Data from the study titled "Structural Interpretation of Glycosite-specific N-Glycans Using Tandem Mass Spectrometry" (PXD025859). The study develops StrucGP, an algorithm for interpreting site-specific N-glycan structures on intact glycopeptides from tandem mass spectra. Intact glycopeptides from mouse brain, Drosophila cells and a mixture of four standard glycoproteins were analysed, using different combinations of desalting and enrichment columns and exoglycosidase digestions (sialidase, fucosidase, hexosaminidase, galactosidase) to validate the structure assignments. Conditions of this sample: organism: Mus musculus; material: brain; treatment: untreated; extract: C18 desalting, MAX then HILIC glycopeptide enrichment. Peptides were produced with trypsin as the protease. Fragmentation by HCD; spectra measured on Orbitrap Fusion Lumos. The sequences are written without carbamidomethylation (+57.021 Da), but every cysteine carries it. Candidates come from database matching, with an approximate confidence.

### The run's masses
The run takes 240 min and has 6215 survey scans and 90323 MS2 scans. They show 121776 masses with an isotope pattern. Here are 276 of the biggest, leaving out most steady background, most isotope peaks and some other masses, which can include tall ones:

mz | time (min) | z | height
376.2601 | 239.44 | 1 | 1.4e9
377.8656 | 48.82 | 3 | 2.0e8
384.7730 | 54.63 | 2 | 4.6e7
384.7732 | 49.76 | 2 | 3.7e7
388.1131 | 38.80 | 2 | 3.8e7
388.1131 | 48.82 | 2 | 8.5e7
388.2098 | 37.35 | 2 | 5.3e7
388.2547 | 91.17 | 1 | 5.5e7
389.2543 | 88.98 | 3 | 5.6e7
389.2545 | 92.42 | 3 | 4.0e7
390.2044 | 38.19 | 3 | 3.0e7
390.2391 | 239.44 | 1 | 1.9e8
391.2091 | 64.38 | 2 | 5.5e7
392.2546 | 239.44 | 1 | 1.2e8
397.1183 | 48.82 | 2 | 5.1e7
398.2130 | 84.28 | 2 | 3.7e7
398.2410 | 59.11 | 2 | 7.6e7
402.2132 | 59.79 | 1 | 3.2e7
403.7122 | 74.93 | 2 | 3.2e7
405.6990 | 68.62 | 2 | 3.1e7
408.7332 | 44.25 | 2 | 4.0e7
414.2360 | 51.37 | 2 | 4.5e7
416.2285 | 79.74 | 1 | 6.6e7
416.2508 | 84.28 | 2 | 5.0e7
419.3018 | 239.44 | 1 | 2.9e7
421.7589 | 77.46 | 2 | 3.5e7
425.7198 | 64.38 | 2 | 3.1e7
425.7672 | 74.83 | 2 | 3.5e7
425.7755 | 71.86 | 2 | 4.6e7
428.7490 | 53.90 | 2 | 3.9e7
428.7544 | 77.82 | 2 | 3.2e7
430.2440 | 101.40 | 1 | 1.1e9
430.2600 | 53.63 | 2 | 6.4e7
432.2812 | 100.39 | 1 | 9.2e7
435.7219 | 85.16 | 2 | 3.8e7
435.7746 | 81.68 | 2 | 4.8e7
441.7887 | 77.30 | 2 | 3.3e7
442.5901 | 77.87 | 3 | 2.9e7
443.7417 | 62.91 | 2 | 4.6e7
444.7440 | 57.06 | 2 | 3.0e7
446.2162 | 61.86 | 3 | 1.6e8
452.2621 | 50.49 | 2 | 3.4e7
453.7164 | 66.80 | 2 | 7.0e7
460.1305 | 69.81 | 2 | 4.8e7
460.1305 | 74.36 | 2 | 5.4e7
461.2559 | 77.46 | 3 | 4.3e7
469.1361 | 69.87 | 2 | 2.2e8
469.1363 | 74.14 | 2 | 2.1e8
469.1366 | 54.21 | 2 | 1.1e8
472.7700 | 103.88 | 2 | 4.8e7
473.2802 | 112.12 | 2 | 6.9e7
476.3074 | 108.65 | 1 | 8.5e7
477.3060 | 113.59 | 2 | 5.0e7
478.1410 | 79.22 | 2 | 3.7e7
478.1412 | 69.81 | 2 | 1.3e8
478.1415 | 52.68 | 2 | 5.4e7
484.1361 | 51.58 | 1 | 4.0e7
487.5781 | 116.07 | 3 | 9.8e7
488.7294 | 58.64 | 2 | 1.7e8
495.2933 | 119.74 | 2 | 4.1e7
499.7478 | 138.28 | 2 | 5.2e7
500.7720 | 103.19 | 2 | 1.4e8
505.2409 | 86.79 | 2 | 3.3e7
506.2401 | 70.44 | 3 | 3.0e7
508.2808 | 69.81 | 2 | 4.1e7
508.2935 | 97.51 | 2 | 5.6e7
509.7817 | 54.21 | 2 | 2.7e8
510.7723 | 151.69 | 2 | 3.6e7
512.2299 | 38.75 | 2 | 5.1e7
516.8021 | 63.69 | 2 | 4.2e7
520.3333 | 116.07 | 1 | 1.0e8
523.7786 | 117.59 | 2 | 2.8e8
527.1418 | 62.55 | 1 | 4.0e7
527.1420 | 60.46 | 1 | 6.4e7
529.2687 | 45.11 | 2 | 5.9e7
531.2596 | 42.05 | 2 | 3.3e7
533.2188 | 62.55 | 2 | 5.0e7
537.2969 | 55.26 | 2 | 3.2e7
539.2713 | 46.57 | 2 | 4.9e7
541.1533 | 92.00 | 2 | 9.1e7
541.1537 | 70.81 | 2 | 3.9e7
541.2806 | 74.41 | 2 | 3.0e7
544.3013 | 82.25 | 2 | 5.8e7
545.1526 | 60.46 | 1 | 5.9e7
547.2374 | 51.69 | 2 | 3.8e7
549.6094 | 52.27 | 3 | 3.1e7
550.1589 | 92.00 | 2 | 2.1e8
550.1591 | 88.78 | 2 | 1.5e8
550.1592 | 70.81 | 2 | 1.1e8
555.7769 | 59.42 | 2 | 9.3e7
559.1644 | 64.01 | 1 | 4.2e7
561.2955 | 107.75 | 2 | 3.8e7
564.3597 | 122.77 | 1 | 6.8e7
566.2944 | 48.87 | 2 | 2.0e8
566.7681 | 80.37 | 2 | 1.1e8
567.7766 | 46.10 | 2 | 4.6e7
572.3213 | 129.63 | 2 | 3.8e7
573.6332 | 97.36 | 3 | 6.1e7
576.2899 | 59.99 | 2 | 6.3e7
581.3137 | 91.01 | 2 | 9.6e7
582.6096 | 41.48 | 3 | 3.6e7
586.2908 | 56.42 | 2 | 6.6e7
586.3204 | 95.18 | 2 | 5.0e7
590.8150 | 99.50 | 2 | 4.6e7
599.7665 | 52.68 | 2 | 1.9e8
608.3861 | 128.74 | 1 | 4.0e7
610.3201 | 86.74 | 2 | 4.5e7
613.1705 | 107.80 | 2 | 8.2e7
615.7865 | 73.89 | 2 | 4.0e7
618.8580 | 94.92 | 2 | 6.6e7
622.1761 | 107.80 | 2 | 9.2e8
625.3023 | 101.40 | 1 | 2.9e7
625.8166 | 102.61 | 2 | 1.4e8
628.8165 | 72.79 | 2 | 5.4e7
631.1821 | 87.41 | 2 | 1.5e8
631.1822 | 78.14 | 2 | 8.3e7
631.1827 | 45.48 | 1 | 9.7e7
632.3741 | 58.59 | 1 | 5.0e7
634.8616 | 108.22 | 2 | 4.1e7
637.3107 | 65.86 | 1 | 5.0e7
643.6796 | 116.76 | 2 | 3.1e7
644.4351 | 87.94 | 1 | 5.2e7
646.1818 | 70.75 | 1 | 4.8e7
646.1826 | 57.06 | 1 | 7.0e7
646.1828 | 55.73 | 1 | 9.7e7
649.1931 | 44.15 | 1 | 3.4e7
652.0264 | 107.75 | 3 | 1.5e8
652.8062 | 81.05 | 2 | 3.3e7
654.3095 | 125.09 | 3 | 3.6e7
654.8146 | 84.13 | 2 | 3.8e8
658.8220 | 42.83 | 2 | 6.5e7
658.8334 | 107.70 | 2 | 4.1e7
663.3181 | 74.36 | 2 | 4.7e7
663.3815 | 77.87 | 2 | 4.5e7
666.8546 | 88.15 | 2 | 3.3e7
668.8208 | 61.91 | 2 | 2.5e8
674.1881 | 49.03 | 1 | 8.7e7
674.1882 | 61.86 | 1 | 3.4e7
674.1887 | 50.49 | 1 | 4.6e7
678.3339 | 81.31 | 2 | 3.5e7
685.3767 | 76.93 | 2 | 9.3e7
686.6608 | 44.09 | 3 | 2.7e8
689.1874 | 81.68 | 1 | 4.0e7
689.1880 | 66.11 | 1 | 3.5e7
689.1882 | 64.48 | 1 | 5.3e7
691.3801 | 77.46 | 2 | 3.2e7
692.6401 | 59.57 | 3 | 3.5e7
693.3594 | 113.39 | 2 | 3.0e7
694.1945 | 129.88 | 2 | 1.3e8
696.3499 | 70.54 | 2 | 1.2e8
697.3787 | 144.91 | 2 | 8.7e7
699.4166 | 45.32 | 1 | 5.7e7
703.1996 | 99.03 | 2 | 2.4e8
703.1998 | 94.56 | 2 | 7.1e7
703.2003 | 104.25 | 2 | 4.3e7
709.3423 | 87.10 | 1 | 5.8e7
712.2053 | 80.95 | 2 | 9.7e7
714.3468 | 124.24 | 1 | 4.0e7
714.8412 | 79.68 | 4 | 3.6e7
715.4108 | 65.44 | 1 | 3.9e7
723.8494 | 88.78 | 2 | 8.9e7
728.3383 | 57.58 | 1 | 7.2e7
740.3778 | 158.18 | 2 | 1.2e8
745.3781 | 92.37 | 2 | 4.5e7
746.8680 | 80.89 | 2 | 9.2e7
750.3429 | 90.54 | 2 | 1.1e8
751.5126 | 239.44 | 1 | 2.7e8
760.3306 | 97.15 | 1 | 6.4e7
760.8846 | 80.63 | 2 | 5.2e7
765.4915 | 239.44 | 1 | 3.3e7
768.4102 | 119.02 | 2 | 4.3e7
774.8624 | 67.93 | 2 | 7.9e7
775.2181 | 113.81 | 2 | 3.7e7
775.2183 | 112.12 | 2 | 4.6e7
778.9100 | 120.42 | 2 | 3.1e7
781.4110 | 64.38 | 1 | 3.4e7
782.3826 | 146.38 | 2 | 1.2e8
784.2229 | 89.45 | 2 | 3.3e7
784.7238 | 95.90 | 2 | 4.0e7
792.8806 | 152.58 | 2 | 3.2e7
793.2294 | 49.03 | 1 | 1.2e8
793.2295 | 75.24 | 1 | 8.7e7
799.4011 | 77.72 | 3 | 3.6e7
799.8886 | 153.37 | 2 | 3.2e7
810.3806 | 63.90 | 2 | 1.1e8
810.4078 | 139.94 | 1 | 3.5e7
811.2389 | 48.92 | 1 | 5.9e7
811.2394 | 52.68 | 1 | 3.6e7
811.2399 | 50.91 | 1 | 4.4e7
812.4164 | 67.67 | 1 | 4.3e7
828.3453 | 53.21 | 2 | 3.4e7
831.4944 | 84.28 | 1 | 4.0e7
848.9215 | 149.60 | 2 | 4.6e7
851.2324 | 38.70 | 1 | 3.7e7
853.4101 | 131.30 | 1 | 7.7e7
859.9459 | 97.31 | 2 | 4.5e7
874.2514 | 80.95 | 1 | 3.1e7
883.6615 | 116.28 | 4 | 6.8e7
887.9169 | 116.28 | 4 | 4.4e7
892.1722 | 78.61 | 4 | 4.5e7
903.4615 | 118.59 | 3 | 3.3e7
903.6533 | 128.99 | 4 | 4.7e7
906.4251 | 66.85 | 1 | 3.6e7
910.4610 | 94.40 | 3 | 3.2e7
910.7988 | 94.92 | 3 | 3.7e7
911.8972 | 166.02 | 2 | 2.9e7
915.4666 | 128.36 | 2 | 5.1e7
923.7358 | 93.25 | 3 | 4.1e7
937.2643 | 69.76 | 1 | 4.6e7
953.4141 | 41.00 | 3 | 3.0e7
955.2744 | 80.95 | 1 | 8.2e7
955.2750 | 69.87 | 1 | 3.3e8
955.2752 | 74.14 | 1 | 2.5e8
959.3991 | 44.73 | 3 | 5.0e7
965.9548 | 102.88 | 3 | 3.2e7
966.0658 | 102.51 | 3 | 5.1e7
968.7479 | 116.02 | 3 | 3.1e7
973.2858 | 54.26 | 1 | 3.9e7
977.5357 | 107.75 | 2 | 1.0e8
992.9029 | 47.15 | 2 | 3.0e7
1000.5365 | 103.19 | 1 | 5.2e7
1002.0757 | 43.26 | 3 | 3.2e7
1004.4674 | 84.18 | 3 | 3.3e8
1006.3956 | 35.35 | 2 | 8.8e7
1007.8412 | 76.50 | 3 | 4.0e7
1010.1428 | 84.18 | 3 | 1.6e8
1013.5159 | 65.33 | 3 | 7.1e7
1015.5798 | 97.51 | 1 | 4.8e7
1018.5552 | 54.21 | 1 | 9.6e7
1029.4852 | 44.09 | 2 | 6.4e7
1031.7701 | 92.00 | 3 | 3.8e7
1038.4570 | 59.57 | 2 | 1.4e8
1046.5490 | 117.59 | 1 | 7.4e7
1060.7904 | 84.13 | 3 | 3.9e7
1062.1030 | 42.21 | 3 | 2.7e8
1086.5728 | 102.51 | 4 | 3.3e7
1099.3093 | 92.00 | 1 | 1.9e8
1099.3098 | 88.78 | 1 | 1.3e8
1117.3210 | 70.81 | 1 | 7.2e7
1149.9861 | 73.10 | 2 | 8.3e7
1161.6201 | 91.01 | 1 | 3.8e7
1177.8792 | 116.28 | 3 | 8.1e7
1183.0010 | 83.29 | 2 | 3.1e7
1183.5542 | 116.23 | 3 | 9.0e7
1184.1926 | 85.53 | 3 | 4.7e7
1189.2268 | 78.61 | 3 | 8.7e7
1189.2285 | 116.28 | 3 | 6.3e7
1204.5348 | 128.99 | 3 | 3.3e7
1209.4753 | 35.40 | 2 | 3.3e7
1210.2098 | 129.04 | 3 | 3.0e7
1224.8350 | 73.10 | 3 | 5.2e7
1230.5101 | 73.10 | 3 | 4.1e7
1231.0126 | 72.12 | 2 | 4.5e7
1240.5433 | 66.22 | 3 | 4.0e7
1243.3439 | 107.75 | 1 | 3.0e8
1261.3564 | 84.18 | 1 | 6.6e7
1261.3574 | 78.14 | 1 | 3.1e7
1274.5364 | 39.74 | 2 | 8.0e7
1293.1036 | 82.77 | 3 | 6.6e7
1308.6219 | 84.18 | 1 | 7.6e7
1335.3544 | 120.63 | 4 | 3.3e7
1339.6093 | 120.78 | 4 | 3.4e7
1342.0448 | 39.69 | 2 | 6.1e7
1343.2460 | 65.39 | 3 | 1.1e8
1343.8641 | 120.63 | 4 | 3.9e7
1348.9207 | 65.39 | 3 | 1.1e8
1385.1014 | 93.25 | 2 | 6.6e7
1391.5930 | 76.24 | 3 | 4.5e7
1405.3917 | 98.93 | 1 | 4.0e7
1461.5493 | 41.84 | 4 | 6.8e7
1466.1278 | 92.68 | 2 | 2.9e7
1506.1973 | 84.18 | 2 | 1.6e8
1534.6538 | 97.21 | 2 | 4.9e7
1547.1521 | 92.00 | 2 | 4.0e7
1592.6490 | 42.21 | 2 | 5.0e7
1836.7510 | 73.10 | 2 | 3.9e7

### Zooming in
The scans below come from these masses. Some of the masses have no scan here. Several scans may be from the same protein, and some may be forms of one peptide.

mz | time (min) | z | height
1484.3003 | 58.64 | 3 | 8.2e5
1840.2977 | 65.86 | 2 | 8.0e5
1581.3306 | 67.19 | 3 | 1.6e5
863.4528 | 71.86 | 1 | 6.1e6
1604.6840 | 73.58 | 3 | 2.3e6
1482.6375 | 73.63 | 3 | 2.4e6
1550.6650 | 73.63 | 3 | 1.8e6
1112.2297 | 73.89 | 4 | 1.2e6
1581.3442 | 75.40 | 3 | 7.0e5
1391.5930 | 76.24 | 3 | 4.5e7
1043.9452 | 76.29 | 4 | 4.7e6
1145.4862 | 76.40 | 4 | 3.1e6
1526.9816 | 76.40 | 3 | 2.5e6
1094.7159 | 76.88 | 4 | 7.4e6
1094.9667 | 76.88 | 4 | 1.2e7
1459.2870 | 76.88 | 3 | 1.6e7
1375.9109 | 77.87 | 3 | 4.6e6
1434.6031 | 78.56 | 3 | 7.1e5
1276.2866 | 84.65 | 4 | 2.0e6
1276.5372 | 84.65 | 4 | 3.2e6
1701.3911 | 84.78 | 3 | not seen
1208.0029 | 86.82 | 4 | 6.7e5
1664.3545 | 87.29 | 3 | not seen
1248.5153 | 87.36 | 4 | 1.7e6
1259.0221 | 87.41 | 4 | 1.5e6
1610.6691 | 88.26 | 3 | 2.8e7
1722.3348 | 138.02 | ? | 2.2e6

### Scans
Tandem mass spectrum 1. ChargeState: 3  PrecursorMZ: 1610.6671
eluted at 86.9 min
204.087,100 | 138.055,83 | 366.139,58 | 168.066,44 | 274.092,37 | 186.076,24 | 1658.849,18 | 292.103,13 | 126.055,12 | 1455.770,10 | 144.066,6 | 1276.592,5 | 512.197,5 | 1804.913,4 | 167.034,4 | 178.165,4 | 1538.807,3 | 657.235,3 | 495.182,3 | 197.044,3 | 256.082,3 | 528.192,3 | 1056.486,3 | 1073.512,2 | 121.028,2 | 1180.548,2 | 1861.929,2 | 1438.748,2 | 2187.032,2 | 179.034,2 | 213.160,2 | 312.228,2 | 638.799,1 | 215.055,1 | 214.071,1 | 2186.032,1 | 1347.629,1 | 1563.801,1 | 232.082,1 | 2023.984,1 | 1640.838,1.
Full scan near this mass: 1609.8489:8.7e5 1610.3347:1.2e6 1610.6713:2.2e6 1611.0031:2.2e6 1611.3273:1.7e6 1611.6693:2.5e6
Candidate sequences:
1. VLVAPPSEEAN[+3372.1902]TTK via the M+2 peak [high]
From: Excitatory amino acid transporter 2 (Slc1a2, P43006)
Assignments: {"oxonium HexNAc fragment": 138.06, "oxonium HexNAc fragment": 144.07, "oxonium HexNAc-2H2O": 168.07, "oxonium HexNAc-H2O": 186.08, "oxonium HexNAc": 204.09, "b2": 213.16, "oxonium NeuAc-H2O": 274.09, "oxonium NeuAc": 292.10, "b3": 312.23, "oxonium HexHexNAc": 366.14, "oxonium HexHexNAcFuc": 512.20, "oxonium Hex2HexNAc": 528.19, "oxonium HexHexNAcNeuAc": 657.24, "y10-NH3": 1056.49, "y10": 1073.51, "Y0": 1455.77, "Y1": 1658.85, "Y1+Fuc": 1804.91, "Y2": 1861.93, "Y3": 2023.98, "Y4": 2186.03, "Y4 M+1": 2187.03}

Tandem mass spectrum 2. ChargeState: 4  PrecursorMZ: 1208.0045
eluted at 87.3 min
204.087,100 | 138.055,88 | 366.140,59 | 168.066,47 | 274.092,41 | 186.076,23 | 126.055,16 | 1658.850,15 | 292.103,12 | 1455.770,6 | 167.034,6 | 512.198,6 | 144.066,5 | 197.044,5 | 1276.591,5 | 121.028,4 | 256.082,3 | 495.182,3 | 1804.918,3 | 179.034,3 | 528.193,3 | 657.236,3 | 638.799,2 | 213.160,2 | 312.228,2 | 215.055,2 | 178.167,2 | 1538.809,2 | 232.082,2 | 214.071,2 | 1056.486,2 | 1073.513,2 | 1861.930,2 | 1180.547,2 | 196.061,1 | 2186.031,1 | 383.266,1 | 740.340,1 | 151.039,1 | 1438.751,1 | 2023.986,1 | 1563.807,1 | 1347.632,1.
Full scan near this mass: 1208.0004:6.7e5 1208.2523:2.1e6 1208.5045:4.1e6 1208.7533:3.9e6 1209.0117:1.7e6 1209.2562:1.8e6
Candidate sequences:
1. VLVAPPSEEAN[+3372.1902]TTK via the M+1 peak [high]
From: Excitatory amino acid transporter 2 (Slc1a2, P43006)
Assignments: {"oxonium HexNAc fragment": 138.06, "oxonium HexNAc fragment": 144.07, "oxonium HexNAc-2H2O": 168.07, "oxonium HexNAc-H2O": 186.08, "oxonium HexNAc": 204.09, "b2": 213.16, "oxonium NeuAc-H2O": 274.09, "oxonium NeuAc": 292.10, "b3": 312.23, "oxonium HexHexNAc": 366.14, "b4": 383.27, "oxonium HexHexNAcFuc": 512.20, "oxonium Hex2HexNAc": 528.19, "oxonium HexHexNAcNeuAc": 657.24, "y10-NH3": 1056.49, "y10": 1073.51, "Y0": 1455.77, "Y1": 1658.85, "Y1+Fuc": 1804.92, "Y2": 1861.93, "Y3": 2023.99, "Y4": 2186.03}

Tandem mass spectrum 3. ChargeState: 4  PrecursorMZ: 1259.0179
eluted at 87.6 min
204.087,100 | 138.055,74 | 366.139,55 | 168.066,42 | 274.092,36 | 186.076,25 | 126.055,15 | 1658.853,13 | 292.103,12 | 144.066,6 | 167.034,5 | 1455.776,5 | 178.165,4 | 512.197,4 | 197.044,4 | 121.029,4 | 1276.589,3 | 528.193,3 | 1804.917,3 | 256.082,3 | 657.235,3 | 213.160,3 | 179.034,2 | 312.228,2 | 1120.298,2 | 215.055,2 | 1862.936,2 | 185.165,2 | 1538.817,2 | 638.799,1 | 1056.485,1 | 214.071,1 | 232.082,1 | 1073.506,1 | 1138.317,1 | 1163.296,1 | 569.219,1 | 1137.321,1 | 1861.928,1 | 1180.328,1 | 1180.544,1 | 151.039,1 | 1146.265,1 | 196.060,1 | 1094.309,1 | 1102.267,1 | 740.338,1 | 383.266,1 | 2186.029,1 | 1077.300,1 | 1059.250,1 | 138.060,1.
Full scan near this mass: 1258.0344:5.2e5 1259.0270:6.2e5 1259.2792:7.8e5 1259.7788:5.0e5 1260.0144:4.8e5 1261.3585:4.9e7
Candidate sequences:
1. VLVAPPSEEAN[+3575.2695]TTK via the M+2 peak [high]
From: Excitatory amino acid transporter 2 (Slc1a2, P43006)
Assignments: {"oxonium HexNAc fragment": 138.06, "oxonium HexNAc fragment": 144.07, "oxonium HexNAc-2H2O": 168.07, "a2": 185.17, "oxonium HexNAc-H2O": 186.08, "oxonium HexNAc": 204.09, "b2": 213.16, "oxonium NeuAc-H2O": 274.09, "oxonium NeuAc": 292.10, "b3": 312.23, "oxonium HexHexNAc": 366.14, "b4": 383.27, "oxonium HexHexNAcFuc": 512.20, "oxonium Hex2HexNAc": 528.19, "oxonium HexHexNAcNeuAc": 657.24, "y10-NH3": 1056.49, "y10": 1073.51, "Y0": 1455.78, "Y1": 1658.85, "Y1+Fuc": 1804.92, "Y2": 1861.93, "Y2 M+1": 1862.94, "Y4": 2186.03}

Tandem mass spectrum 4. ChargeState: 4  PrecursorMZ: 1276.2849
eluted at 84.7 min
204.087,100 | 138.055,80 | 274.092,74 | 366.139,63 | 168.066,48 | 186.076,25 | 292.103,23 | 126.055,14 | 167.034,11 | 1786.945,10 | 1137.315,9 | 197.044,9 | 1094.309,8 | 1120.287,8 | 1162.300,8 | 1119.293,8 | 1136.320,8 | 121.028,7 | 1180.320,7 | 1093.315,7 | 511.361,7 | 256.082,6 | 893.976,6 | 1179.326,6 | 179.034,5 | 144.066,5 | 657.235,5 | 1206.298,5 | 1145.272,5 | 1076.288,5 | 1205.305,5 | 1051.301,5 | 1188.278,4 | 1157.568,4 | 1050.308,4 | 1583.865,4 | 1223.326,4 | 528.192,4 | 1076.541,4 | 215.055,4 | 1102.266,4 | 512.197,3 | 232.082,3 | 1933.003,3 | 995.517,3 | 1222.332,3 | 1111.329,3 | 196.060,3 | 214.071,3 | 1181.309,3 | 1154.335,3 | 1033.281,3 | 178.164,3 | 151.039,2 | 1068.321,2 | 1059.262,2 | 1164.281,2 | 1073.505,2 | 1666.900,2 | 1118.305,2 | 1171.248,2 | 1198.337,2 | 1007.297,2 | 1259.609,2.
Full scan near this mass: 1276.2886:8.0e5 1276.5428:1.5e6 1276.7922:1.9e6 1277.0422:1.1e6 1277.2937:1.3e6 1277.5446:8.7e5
Candidate sequences: none found

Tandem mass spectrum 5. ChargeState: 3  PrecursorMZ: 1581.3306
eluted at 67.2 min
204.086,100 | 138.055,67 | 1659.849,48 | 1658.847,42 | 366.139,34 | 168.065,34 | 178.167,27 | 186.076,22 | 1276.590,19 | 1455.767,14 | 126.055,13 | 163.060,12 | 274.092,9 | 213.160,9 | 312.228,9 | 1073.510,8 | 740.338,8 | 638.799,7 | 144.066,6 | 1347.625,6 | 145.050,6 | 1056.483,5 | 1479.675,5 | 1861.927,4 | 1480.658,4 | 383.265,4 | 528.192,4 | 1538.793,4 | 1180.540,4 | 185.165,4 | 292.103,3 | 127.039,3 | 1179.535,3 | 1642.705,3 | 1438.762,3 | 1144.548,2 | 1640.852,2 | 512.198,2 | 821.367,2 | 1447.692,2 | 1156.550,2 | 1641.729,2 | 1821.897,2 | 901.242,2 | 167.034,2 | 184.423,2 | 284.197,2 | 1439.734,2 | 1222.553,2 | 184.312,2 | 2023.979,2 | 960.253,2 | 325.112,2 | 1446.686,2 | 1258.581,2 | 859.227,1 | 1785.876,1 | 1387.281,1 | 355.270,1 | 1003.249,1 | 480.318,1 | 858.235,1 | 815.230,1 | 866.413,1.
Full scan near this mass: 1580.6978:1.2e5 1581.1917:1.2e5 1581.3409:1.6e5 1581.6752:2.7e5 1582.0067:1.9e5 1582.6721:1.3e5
Candidate sequences:
1. VLVAPPSEEAN[+3284.1741]TTK via the M+2 peak [high]
From: Excitatory amino acid transporter 2 (Slc1a2, P43006)
Assignments: {"oxonium HexNAc fragment": 138.06, "oxonium HexNAc fragment": 144.07, "oxonium HexNAc-2H2O": 168.07, "a2": 185.17, "oxonium HexNAc-H2O": 186.08, "oxonium HexNAc": 204.09, "b2": 213.16, "oxonium NeuAc-H2O": 274.09, "internal-LVA": 284.20, "oxonium NeuAc": 292.10, "b3": 312.23, "a4": 355.27, "oxonium HexHexNAc": 366.14, "b4": 383.27, "b5": 480.32, "oxonium HexHexNAcFuc": 512.20, "oxonium Hex2HexNAc": 528.19, "y10-NH3": 1056.48, "y10": 1073.51, "y11": 1144.55, "Y0": 1455.77, "Y1": 1658.85, "Y1 M+1": 1659.85, "Y2": 1861.93, "Y3": 2023.98}

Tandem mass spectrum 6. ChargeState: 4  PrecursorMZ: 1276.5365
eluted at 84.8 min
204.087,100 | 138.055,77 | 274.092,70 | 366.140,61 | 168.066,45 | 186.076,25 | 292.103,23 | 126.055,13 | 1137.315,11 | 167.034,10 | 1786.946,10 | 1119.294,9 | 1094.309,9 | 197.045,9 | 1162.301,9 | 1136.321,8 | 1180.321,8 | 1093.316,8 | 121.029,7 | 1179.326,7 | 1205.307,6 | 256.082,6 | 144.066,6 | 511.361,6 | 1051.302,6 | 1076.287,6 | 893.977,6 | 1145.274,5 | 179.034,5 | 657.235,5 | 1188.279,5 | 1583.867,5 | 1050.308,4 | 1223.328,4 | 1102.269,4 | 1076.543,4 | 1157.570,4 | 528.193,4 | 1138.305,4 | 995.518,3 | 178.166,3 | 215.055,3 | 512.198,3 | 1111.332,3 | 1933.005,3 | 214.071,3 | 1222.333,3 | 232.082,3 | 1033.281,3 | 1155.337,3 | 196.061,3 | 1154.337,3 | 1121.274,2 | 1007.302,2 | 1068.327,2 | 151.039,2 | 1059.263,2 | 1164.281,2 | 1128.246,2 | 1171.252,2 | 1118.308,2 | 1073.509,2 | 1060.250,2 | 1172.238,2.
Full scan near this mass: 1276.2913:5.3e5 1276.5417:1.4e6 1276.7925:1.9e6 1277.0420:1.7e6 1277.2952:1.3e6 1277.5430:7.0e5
Candidate sequences: unidentified

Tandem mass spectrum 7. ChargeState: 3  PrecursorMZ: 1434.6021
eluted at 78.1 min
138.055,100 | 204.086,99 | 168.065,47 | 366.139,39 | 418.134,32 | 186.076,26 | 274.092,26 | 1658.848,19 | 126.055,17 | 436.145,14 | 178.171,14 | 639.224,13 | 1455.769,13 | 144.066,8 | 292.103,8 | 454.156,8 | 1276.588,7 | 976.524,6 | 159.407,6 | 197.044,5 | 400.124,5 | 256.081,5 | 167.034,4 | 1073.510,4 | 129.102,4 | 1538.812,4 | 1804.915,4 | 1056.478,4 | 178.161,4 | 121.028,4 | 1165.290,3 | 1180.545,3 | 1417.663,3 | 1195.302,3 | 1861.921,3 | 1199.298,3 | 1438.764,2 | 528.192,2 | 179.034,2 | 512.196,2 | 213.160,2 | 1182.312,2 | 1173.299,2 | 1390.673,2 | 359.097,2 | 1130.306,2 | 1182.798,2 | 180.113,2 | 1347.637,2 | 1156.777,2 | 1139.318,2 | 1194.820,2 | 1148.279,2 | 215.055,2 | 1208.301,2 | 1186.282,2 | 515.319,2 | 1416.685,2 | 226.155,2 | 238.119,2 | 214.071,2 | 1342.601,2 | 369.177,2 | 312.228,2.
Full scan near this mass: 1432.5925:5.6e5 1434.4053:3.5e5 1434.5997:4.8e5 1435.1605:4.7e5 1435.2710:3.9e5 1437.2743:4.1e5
Candidate sequences:
1. VLVAPPSEEAN[+2845.0051]TTK via the M+1 peak [high]
From: Excitatory amino acid transporter 2 (Slc1a2, P43006)
Assignments: {"y1-H2O": 129.10, "oxonium HexNAc fragment": 138.06, "oxonium HexNAc fragment": 144.07, "oxonium HexNAc-2H2O": 168.07, "oxonium HexNAc-H2O": 186.08, "oxonium HexNAc": 204.09, "b2": 213.16, "oxonium NeuAc-H2O": 274.09, "oxonium NeuAc": 292.10, "b3": 312.23, "oxonium HexHexNAc": 366.14, "oxonium HexHexNAcFuc": 512.20, "oxonium Hex2HexNAc": 528.19, "y10-NH3": 1056.48, "y10": 1073.51, "Y0": 1455.77, "Y1": 1658.85, "Y1+Fuc": 1804.92, "Y2": 1861.92}

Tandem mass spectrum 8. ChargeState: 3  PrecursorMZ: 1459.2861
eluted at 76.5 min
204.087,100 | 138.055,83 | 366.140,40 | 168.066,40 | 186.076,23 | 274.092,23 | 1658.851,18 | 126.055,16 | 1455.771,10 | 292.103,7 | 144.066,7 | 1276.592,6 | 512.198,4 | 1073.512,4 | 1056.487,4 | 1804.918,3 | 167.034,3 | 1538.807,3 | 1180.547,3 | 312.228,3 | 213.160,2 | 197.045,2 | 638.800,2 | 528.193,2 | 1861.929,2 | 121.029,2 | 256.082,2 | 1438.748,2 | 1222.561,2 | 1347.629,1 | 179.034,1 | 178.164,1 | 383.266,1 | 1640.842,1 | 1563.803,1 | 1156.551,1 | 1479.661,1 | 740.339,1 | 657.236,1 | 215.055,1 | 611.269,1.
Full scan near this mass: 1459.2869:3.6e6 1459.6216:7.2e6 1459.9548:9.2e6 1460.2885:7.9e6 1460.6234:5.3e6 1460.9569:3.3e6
Candidate sequences:
1. VLVAPPSEEAN[+2919.0419]TTK via the M+1 peak [high]
From: Excitatory amino acid transporter 2 (Slc1a2, P43006)
Assignments: {"oxonium HexNAc fragment": 138.06, "oxonium HexNAc fragment": 144.07, "oxonium HexNAc-2H2O": 168.07, "oxonium HexNAc-H2O": 186.08, "oxonium HexNAc": 204.09, "b2": 213.16, "oxonium NeuAc-H2O": 274.09, "oxonium NeuAc": 292.10, "b3": 312.23, "oxonium HexHexNAc": 366.14, "b4": 383.27, "oxonium HexHexNAcFuc": 512.20, "oxonium Hex2HexNAc": 528.19, "internal-PPSEEA": 611.27, "oxonium HexHexNAcNeuAc": 657.24, "y10-NH3": 1056.49, "y10": 1073.51, "Y0": 1455.77, "Y1": 1658.85, "Y1+Fuc": 1804.92, "Y2": 1861.93}

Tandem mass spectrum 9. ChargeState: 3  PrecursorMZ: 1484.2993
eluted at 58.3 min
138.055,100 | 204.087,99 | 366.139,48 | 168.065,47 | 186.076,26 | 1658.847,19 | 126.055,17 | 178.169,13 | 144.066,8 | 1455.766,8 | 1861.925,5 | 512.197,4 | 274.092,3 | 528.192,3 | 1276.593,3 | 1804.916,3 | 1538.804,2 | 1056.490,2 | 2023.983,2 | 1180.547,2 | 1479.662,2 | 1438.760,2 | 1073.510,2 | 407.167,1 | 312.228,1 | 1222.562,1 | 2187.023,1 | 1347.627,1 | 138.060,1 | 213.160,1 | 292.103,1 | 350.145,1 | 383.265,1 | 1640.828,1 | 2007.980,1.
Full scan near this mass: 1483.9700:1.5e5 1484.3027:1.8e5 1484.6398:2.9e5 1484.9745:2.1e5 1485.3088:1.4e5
Candidate sequences:
1. VLVAPPSEEAN[+2993.0787]TTK via the M+2 peak [high]
From: Excitatory amino acid transporter 2 (Slc1a2, P43006)
Assignments: {"oxonium HexNAc fragment": 138.06, "oxonium HexNAc fragment": 144.07, "oxonium HexNAc-2H2O": 168.07, "oxonium HexNAc-H2O": 186.08, "oxonium HexNAc": 204.09, "b2": 213.16, "oxonium NeuAc-H2O": 274.09, "oxonium NeuAc": 292.10, "b3": 312.23, "oxonium HexHexNAc": 366.14, "b4": 383.27, "oxonium HexHexNAcFuc": 512.20, "oxonium Hex2HexNAc": 528.19, "y10-NH3": 1056.49, "y10": 1073.51, "Y0": 1455.77, "Y1": 1658.85, "Y1+Fuc": 1804.92, "Y2": 1861.93, "Y2+Fuc": 2007.98, "Y3": 2023.98}

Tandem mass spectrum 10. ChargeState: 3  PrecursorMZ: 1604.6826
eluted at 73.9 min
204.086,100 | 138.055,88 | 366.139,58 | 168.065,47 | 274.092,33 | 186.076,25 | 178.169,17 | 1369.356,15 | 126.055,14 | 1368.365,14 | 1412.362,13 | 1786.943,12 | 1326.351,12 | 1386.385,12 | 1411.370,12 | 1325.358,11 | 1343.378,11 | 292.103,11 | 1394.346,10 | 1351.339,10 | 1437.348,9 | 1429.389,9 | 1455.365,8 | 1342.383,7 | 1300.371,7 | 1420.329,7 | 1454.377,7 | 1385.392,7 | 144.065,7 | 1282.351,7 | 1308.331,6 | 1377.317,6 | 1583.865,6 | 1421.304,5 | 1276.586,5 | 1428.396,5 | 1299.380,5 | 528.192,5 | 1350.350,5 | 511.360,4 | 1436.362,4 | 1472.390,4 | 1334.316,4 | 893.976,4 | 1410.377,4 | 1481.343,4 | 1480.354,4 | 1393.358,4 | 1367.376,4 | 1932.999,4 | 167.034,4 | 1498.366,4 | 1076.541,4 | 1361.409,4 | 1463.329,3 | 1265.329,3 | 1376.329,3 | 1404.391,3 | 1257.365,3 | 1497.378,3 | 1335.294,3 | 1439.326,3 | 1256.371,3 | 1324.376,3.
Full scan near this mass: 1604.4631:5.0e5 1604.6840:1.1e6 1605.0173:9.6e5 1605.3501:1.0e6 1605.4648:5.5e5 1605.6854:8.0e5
Candidate sequences: not identified

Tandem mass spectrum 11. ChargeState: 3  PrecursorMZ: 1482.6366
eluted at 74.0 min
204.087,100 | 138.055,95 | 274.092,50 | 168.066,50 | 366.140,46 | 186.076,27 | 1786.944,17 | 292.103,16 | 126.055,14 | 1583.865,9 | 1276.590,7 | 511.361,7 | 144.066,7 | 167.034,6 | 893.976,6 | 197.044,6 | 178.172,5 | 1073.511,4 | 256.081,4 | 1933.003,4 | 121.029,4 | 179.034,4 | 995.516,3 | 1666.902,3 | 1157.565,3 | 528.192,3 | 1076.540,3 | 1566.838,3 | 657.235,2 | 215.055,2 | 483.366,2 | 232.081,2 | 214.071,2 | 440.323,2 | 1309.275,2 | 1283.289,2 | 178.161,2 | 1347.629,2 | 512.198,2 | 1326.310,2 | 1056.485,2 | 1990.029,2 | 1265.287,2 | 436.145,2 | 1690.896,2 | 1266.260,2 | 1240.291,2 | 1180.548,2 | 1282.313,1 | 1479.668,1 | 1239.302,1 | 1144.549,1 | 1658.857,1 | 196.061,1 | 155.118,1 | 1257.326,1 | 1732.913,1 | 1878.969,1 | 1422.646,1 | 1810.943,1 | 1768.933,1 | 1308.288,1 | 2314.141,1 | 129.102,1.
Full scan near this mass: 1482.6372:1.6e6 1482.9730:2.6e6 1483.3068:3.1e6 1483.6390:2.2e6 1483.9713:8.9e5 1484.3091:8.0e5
Candidate sequences: no peptide assigned

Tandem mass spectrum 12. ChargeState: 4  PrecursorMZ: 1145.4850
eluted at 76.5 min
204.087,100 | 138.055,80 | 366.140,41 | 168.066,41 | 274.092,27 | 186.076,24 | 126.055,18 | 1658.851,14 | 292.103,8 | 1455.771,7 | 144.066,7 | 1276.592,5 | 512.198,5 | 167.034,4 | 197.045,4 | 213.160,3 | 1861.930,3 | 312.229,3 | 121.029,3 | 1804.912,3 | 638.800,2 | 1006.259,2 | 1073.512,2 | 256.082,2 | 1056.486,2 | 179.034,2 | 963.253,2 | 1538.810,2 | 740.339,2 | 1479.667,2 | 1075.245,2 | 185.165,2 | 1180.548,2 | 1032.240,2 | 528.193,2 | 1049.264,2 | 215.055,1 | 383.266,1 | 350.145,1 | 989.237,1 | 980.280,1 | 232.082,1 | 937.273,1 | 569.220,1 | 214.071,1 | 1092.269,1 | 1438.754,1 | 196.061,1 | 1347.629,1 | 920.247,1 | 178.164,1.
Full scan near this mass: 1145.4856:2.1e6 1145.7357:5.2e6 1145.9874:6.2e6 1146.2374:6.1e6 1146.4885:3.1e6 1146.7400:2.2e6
Candidate sequences:
1. VLVAPPSEEAN[+3122.1213]TTK via the M+1 peak [high]
From: Excitatory amino acid transporter 2 (Slc1a2, P43006)
Assignments: {"oxonium HexNAc fragment": 138.06, "oxonium HexNAc fragment": 144.07, "oxonium HexNAc-2H2O": 168.07, "a2": 185.17, "oxonium HexNAc-H2O": 186.08, "oxonium HexNAc": 204.09, "b2": 213.16, "oxonium NeuAc-H2O": 274.09, "oxonium NeuAc": 292.10, "b3": 312.23, "oxonium HexHexNAc": 366.14, "b4": 383.27, "oxonium HexHexNAcFuc": 512.20, "oxonium Hex2HexNAc": 528.19, "y10-NH3": 1056.49, "y10": 1073.51, "Y0": 1455.77, "Y1": 1658.85, "Y1+Fuc": 1804.91, "Y2": 1861.93}

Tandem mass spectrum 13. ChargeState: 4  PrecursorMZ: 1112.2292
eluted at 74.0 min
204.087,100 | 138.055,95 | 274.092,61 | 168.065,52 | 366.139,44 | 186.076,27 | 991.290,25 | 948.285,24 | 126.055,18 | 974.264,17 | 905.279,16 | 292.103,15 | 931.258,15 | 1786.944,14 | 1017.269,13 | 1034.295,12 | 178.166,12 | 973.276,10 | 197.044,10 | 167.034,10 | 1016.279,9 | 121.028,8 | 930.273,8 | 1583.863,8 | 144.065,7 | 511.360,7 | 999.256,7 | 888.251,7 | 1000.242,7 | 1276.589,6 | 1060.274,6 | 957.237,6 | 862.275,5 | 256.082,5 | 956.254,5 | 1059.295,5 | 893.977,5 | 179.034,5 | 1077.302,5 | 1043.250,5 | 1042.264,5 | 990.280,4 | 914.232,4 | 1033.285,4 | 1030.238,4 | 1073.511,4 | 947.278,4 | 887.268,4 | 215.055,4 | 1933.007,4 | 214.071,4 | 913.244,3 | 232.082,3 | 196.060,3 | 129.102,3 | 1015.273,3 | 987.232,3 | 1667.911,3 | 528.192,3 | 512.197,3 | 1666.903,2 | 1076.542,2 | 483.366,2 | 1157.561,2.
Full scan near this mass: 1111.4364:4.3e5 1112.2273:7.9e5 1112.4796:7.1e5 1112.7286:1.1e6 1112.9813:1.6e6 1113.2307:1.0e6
Candidate sequences: no reliable match

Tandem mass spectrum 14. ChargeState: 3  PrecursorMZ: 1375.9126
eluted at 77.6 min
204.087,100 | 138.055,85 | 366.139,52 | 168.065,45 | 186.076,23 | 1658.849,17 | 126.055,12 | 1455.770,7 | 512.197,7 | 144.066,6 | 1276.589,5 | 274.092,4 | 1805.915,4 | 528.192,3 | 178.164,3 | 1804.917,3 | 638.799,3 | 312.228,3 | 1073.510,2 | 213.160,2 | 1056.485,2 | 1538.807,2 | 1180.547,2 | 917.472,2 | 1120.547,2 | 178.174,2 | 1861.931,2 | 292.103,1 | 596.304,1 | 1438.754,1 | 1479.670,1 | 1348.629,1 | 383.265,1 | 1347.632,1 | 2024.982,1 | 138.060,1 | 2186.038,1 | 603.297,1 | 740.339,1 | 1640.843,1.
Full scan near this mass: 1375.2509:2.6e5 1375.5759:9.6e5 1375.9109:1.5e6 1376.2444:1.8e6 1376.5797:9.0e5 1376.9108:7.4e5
Candidate sequences:
1. VLVAPPSEEAN[+2668.9731]TTK via the M+1 peak [high]
From: Excitatory amino acid transporter 2 (Slc1a2, P43006)
Assignments: {"oxonium HexNAc fragment": 138.06, "oxonium HexNAc fragment": 144.07, "oxonium HexNAc-2H2O": 168.07, "oxonium HexNAc-H2O": 186.08, "oxonium HexNAc": 204.09, "b2": 213.16, "oxonium NeuAc-H2O": 274.09, "oxonium NeuAc": 292.10, "b3": 312.23, "oxonium HexHexNAc": 366.14, "b4": 383.27, "oxonium HexHexNAcFuc": 512.20, "oxonium Hex2HexNAc": 528.19, "y10-NH3": 1056.49, "y10": 1073.51, "Y0": 1455.77, "Y1": 1658.85, "Y1+Fuc": 1804.92, "Y1+Fuc M+1": 1805.92, "Y2": 1861.93, "Y4": 2186.04}

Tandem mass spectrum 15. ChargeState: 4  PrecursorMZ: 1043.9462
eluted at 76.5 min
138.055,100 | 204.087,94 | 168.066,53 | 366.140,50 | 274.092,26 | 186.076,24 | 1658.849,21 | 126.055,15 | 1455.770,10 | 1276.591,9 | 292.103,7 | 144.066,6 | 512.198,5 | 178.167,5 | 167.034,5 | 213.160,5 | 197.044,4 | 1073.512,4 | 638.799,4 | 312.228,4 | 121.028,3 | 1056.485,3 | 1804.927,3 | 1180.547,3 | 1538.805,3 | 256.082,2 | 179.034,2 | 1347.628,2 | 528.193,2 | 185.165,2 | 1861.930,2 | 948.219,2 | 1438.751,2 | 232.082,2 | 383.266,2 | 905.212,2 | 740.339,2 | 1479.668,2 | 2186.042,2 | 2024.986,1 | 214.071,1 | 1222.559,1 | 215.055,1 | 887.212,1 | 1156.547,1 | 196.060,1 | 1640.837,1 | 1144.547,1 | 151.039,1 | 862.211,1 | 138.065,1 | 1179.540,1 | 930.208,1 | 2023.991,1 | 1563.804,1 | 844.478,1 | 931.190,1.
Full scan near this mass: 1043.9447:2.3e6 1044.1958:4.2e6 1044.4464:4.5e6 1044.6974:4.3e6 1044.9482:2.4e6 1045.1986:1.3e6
Candidate sequences:
1. VLVAPPSEEAN[+2715.9626]TTK via the M+1 peak [high]
From: Excitatory amino acid transporter 2 (Slc1a2, P43006)
Assignments: {"oxonium HexNAc fragment": 138.06, "oxonium HexNAc fragment": 144.07, "oxonium HexNAc-2H2O": 168.07, "a2": 185.17, "oxonium HexNAc-H2O": 186.08, "oxonium HexNAc": 204.09, "b2": 213.16, "oxonium NeuAc-H2O": 274.09, "oxonium NeuAc": 292.10, "b3": 312.23, "oxonium HexHexNAc": 366.14, "b4": 383.27, "oxonium HexHexNAcFuc": 512.20, "oxonium Hex2HexNAc": 528.19, "y10-NH3": 1056.49, "y10": 1073.51, "y11": 1144.55, "Y0": 1455.77, "Y1": 1658.85, "Y2": 1861.93, "Y3": 2023.99, "Y3 M+1": 2024.99, "Y4": 2186.04}

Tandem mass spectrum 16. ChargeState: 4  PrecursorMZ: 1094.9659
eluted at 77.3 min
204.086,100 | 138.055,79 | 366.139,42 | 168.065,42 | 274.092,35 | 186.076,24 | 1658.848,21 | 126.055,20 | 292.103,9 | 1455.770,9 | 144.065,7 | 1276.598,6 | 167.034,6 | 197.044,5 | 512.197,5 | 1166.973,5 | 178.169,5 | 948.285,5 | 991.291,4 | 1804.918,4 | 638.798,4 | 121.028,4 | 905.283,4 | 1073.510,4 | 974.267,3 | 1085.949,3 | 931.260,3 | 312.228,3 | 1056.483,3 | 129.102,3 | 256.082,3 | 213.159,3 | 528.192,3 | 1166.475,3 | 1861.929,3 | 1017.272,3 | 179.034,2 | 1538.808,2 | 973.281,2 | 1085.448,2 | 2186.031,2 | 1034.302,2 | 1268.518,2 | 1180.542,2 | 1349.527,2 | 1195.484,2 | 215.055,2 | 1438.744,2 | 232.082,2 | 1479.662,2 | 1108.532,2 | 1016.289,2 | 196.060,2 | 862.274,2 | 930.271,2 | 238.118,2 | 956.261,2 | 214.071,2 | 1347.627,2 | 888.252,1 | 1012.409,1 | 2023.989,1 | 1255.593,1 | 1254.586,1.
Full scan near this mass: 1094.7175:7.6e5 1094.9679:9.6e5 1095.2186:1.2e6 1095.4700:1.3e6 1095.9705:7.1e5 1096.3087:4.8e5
Candidate sequences:
1. VLVAPPSEEAN[+2919.0419]TTK via the M+2 peak [high]
From: Excitatory amino acid transporter 2 (Slc1a2, P43006)
Assignments: {"y1-H2O": 129.10, "oxonium HexNAc fragment": 138.06, "oxonium HexNAc fragment": 144.07, "oxonium HexNAc-2H2O": 168.07, "oxonium HexNAc-H2O": 186.08, "oxonium HexNAc": 204.09, "b2": 213.16, "oxonium NeuAc-H2O": 274.09, "oxonium NeuAc": 292.10, "b3": 312.23, "oxonium HexHexNAc": 366.14, "oxonium HexHexNAcFuc": 512.20, "oxonium Hex2HexNAc": 528.19, "y10-NH3": 1056.48, "y10": 1073.51, "Y0": 1455.77, "Y1": 1658.85, "Y1+Fuc": 1804.92, "Y2": 1861.93, "Y3": 2023.99, "Y4": 2186.03}

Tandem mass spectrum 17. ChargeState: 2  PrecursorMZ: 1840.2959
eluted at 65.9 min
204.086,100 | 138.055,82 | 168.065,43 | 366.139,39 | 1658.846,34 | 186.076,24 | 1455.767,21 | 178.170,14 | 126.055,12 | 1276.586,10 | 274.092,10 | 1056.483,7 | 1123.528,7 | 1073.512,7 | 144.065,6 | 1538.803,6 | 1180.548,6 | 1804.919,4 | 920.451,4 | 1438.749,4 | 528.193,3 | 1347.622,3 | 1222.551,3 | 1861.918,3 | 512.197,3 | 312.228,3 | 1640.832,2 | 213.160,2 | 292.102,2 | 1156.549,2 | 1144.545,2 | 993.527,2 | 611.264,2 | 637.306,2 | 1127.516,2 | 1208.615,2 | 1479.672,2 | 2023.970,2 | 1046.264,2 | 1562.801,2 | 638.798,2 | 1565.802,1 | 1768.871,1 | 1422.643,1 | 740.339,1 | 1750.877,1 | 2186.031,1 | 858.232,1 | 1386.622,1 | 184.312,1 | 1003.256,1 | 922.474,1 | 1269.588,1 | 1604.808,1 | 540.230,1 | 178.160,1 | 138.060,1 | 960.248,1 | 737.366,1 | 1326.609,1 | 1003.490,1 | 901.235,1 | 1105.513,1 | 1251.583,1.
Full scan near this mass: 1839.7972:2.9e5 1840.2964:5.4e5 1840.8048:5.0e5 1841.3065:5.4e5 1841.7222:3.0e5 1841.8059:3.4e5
Candidate sequences:
1. VLVAPPSEEAN[+2221.7878]TTK via the M+2 peak [high]
From: Excitatory amino acid transporter 2 (Slc1a2, P43006)
Assignments: {"oxonium HexNAc fragment": 138.06, "oxonium HexNAc fragment": 144.07, "oxonium HexNAc-2H2O": 168.07, "oxonium HexNAc-H2O": 186.08, "oxonium HexNAc": 204.09, "b2": 213.16, "oxonium NeuAc-H2O": 274.09, "oxonium NeuAc": 292.10, "b3": 312.23, "oxonium HexHexNAc": 366.14, "oxonium HexHexNAcFuc": 512.20, "oxonium Hex2HexNAc": 528.19, "internal-PPSEE": 540.23, "internal-PPSEEA": 611.26, "b9": 922.47, "b10": 993.53, "y10-NH3": 1056.48, "y10": 1073.51, "y11-NH3": 1127.52, "y11": 1144.55, "b12": 1208.62, "Y0": 1455.77, "Y1": 1658.85, "Y1+Fuc": 1804.92, "Y2": 1861.92, "Y3": 2023.97, "Y4": 2186.03}

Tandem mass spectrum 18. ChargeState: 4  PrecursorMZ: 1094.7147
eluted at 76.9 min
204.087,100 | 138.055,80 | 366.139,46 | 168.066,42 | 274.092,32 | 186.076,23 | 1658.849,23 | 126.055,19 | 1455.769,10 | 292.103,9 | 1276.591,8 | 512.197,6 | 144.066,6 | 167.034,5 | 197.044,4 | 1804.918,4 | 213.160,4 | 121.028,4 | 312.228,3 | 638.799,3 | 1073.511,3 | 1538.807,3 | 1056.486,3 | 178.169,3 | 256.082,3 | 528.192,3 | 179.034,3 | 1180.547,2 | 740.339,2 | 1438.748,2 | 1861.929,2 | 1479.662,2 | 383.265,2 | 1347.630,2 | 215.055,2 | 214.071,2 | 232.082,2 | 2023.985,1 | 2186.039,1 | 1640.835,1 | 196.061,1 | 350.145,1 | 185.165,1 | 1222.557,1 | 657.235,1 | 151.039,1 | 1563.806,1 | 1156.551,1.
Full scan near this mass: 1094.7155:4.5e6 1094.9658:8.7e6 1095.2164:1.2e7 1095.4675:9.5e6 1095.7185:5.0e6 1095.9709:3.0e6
Candidate sequences:
1. VLVAPPSEEAN[+2919.0419]TTK via the M+1 peak [high]
From: Excitatory amino acid transporter 2 (Slc1a2, P43006)
Assignments: {"oxonium HexNAc fragment": 138.06, "oxonium HexNAc fragment": 144.07, "oxonium HexNAc-2H2O": 168.07, "a2": 185.17, "oxonium HexNAc-H2O": 186.08, "oxonium HexNAc": 204.09, "b2": 213.16, "oxonium NeuAc-H2O": 274.09, "oxonium NeuAc": 292.10, "b3": 312.23, "oxonium HexHexNAc": 366.14, "b4": 383.27, "oxonium HexHexNAcFuc": 512.20, "oxonium Hex2HexNAc": 528.19, "oxonium HexHexNAcNeuAc": 657.24, "y10-NH3": 1056.49, "y10": 1073.51, "Y0": 1455.77, "Y1": 1658.85, "Y1+Fuc": 1804.92, "Y2": 1861.93, "Y3": 2023.99, "Y4": 2186.04}

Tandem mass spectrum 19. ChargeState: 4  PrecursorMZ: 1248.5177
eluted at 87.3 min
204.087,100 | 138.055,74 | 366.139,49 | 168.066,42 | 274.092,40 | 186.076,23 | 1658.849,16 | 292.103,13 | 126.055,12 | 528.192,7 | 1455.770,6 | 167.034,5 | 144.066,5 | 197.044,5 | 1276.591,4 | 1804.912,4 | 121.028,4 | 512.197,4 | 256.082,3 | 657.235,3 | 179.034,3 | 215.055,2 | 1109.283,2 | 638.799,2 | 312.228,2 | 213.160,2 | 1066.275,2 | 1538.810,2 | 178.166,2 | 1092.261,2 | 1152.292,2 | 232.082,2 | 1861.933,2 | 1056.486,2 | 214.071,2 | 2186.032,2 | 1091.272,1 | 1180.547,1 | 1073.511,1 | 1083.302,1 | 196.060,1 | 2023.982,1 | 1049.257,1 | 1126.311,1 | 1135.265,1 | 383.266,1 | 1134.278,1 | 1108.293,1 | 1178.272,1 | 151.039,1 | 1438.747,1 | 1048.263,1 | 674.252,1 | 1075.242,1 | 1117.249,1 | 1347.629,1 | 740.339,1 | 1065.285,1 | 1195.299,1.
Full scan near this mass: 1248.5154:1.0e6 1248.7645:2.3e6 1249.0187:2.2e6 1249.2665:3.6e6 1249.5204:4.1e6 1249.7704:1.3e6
Candidate sequences:
1. VLVAPPSEEAN[+3534.2430]TTK via the M+1 peak [high]
From: Excitatory amino acid transporter 2 (Slc1a2, P43006)
Assignments: {"oxonium HexNAc fragment": 138.06, "oxonium HexNAc fragment": 144.07, "oxonium HexNAc-2H2O": 168.07, "oxonium HexNAc-H2O": 186.08, "oxonium HexNAc": 204.09, "b2": 213.16, "oxonium NeuAc-H2O": 274.09, "oxonium NeuAc": 292.10, "b3": 312.23, "oxonium HexHexNAc": 366.14, "b4": 383.27, "oxonium HexHexNAcFuc": 512.20, "oxonium Hex2HexNAc": 528.19, "oxonium HexHexNAcNeuAc": 657.24, "y10-NH3": 1056.49, "y10": 1073.51, "Y0": 1455.77, "Y1": 1658.85, "Y1+Fuc": 1804.91, "Y2": 1861.93, "Y3": 2023.98, "Y4": 2186.03}

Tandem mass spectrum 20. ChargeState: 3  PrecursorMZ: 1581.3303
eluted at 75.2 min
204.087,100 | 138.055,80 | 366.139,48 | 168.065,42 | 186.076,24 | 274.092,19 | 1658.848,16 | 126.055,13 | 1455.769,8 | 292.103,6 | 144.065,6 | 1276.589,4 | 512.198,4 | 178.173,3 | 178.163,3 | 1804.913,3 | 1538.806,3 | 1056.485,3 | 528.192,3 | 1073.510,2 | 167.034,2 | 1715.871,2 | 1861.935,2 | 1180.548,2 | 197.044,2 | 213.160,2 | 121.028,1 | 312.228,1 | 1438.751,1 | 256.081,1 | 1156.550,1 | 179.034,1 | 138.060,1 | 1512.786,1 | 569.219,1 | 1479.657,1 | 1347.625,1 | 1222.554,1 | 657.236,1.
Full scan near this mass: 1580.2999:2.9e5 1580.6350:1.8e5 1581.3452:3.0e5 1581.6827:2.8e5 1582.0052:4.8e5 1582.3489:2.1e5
Candidate sequences:
1. VLVAPPSEEAN[+3284.1741]TTK via the M+2 peak [high]
From: Excitatory amino acid transporter 2 (Slc1a2, P43006)
Assignments: {"oxonium HexNAc fragment": 138.06, "oxonium HexNAc fragment": 144.07, "oxonium HexNAc-2H2O": 168.07, "oxonium HexNAc-H2O": 186.08, "oxonium HexNAc": 204.09, "b2": 213.16, "oxonium NeuAc-H2O": 274.09, "oxonium NeuAc": 292.10, "b3": 312.23, "oxonium HexHexNAc": 366.14, "oxonium HexHexNAcFuc": 512.20, "oxonium Hex2HexNAc": 528.19, "oxonium HexHexNAcNeuAc": 657.24, "y10-NH3": 1056.49, "y10": 1073.51, "Y0": 1455.77, "Y1": 1658.85, "Y1+Fuc": 1804.91, "Y2": 1861.94}

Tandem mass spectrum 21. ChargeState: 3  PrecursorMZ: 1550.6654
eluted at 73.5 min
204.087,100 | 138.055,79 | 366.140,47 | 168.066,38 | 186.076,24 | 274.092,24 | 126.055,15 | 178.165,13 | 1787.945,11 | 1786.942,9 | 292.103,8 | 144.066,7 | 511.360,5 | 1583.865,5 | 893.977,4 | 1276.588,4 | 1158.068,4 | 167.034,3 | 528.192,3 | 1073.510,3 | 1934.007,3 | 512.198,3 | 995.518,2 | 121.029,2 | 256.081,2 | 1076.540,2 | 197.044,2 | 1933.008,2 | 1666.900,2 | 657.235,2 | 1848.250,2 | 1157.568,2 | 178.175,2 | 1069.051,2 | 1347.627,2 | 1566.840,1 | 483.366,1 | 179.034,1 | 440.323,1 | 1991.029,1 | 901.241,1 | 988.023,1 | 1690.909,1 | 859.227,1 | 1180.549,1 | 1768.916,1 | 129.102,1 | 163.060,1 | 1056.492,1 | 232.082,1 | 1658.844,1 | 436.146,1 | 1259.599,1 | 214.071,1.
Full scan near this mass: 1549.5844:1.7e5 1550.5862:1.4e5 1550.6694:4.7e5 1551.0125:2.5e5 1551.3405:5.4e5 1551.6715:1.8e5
Candidate sequences: unidentified

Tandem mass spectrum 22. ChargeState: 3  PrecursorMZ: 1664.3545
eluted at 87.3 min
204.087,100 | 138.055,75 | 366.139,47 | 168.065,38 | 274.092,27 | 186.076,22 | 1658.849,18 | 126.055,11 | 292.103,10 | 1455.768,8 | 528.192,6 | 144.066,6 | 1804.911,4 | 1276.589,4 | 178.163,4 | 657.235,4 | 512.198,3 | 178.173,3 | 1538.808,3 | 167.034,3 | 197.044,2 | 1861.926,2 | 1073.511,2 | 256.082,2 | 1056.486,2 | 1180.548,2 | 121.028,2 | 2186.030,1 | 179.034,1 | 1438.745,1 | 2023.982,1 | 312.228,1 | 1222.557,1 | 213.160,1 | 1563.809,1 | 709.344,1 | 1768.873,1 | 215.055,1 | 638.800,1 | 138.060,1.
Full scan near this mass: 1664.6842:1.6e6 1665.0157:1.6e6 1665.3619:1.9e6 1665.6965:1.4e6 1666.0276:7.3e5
Candidate sequences:
1. VLVAPPSEEAN[+3534.2430]TTK via the M+1 peak [high]
From: Excitatory amino acid transporter 2 (Slc1a2, P43006)
Assignments: {"oxonium HexNAc fragment": 138.06, "oxonium HexNAc fragment": 144.07, "oxonium HexNAc-2H2O": 168.07, "oxonium HexNAc-H2O": 186.08, "oxonium HexNAc": 204.09, "b2": 213.16, "oxonium NeuAc-H2O": 274.09, "oxonium NeuAc": 292.10, "b3": 312.23, "oxonium HexHexNAc": 366.14, "oxonium HexHexNAcFuc": 512.20, "oxonium Hex2HexNAc": 528.19, "oxonium HexHexNAcNeuAc": 657.24, "y10-NH3": 1056.49, "y10": 1073.51, "Y0": 1455.77, "Y1": 1658.85, "Y1+Fuc": 1804.91, "Y2": 1861.93, "Y3": 2023.98, "Y4": 2186.03}

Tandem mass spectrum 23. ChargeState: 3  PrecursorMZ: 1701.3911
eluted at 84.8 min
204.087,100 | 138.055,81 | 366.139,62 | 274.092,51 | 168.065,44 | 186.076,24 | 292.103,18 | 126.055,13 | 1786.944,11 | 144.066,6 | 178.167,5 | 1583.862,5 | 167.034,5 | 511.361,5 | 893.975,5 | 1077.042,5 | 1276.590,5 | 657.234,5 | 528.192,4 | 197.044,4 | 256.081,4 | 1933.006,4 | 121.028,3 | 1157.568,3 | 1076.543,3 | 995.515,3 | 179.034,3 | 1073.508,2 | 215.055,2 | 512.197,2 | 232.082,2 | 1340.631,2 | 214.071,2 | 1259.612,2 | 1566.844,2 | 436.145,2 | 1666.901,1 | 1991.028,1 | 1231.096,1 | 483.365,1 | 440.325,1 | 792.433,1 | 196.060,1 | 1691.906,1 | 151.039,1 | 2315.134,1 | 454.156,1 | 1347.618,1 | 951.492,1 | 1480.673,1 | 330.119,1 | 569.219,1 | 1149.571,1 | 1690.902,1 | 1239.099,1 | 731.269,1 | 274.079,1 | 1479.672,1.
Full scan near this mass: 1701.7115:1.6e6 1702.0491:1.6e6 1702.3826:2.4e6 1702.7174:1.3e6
Candidate sequences: no reliable match

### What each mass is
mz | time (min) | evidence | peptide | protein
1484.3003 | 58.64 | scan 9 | VLVAPPSEEAN[+2993.0787]TTK via the M+2 peak | Slc1a2
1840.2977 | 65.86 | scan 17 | VLVAPPSEEAN[+2221.7878]TTK via the M+2 peak | Slc1a2
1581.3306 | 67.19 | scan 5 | VLVAPPSEEAN[+3284.1741]TTK via the M+2 peak | Slc1a2
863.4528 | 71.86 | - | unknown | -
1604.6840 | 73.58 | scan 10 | unknown | -
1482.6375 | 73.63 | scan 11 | unknown | -
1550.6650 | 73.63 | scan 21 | unknown | -
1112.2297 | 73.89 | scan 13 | unknown | -
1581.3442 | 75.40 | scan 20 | VLVAPPSEEAN[+3284.1741]TTK via the M+2 peak | Slc1a2
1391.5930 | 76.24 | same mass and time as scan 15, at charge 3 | VLVAPPSEEAN[+2715.9626]TTK via the M+1 peak | Slc1a2
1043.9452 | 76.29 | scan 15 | VLVAPPSEEAN[+2715.9626]TTK via the M+1 peak | Slc1a2
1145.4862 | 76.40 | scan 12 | VLVAPPSEEAN[+3122.1213]TTK via the M+1 peak | Slc1a2
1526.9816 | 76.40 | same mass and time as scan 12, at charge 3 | VLVAPPSEEAN[+3122.1213]TTK via the M+1 peak | Slc1a2
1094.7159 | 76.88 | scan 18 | VLVAPPSEEAN[+2919.0419]TTK via the M+1 peak | Slc1a2
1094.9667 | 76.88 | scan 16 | VLVAPPSEEAN[+2919.0419]TTK via the M+2 peak | Slc1a2
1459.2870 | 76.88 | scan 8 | VLVAPPSEEAN[+2919.0419]TTK via the M+1 peak | Slc1a2
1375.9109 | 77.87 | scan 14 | VLVAPPSEEAN[+2668.9731]TTK via the M+1 peak | Slc1a2
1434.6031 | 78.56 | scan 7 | VLVAPPSEEAN[+2845.0051]TTK via the M+1 peak | Slc1a2
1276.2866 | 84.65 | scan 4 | unknown | -
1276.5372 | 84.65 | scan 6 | unknown | -
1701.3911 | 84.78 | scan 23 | unknown | -
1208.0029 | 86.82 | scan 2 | VLVAPPSEEAN[+3372.1902]TTK via the M+1 peak | Slc1a2
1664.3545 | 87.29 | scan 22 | VLVAPPSEEAN[+3534.2430]TTK via the M+1 peak | Slc1a2
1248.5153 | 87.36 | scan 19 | VLVAPPSEEAN[+3534.2430]TTK via the M+1 peak | Slc1a2
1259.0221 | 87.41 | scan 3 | VLVAPPSEEAN[+3575.2695]TTK via the M+2 peak | Slc1a2
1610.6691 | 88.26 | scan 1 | VLVAPPSEEAN[+3372.1902]TTK via the M+2 peak | Slc1a2
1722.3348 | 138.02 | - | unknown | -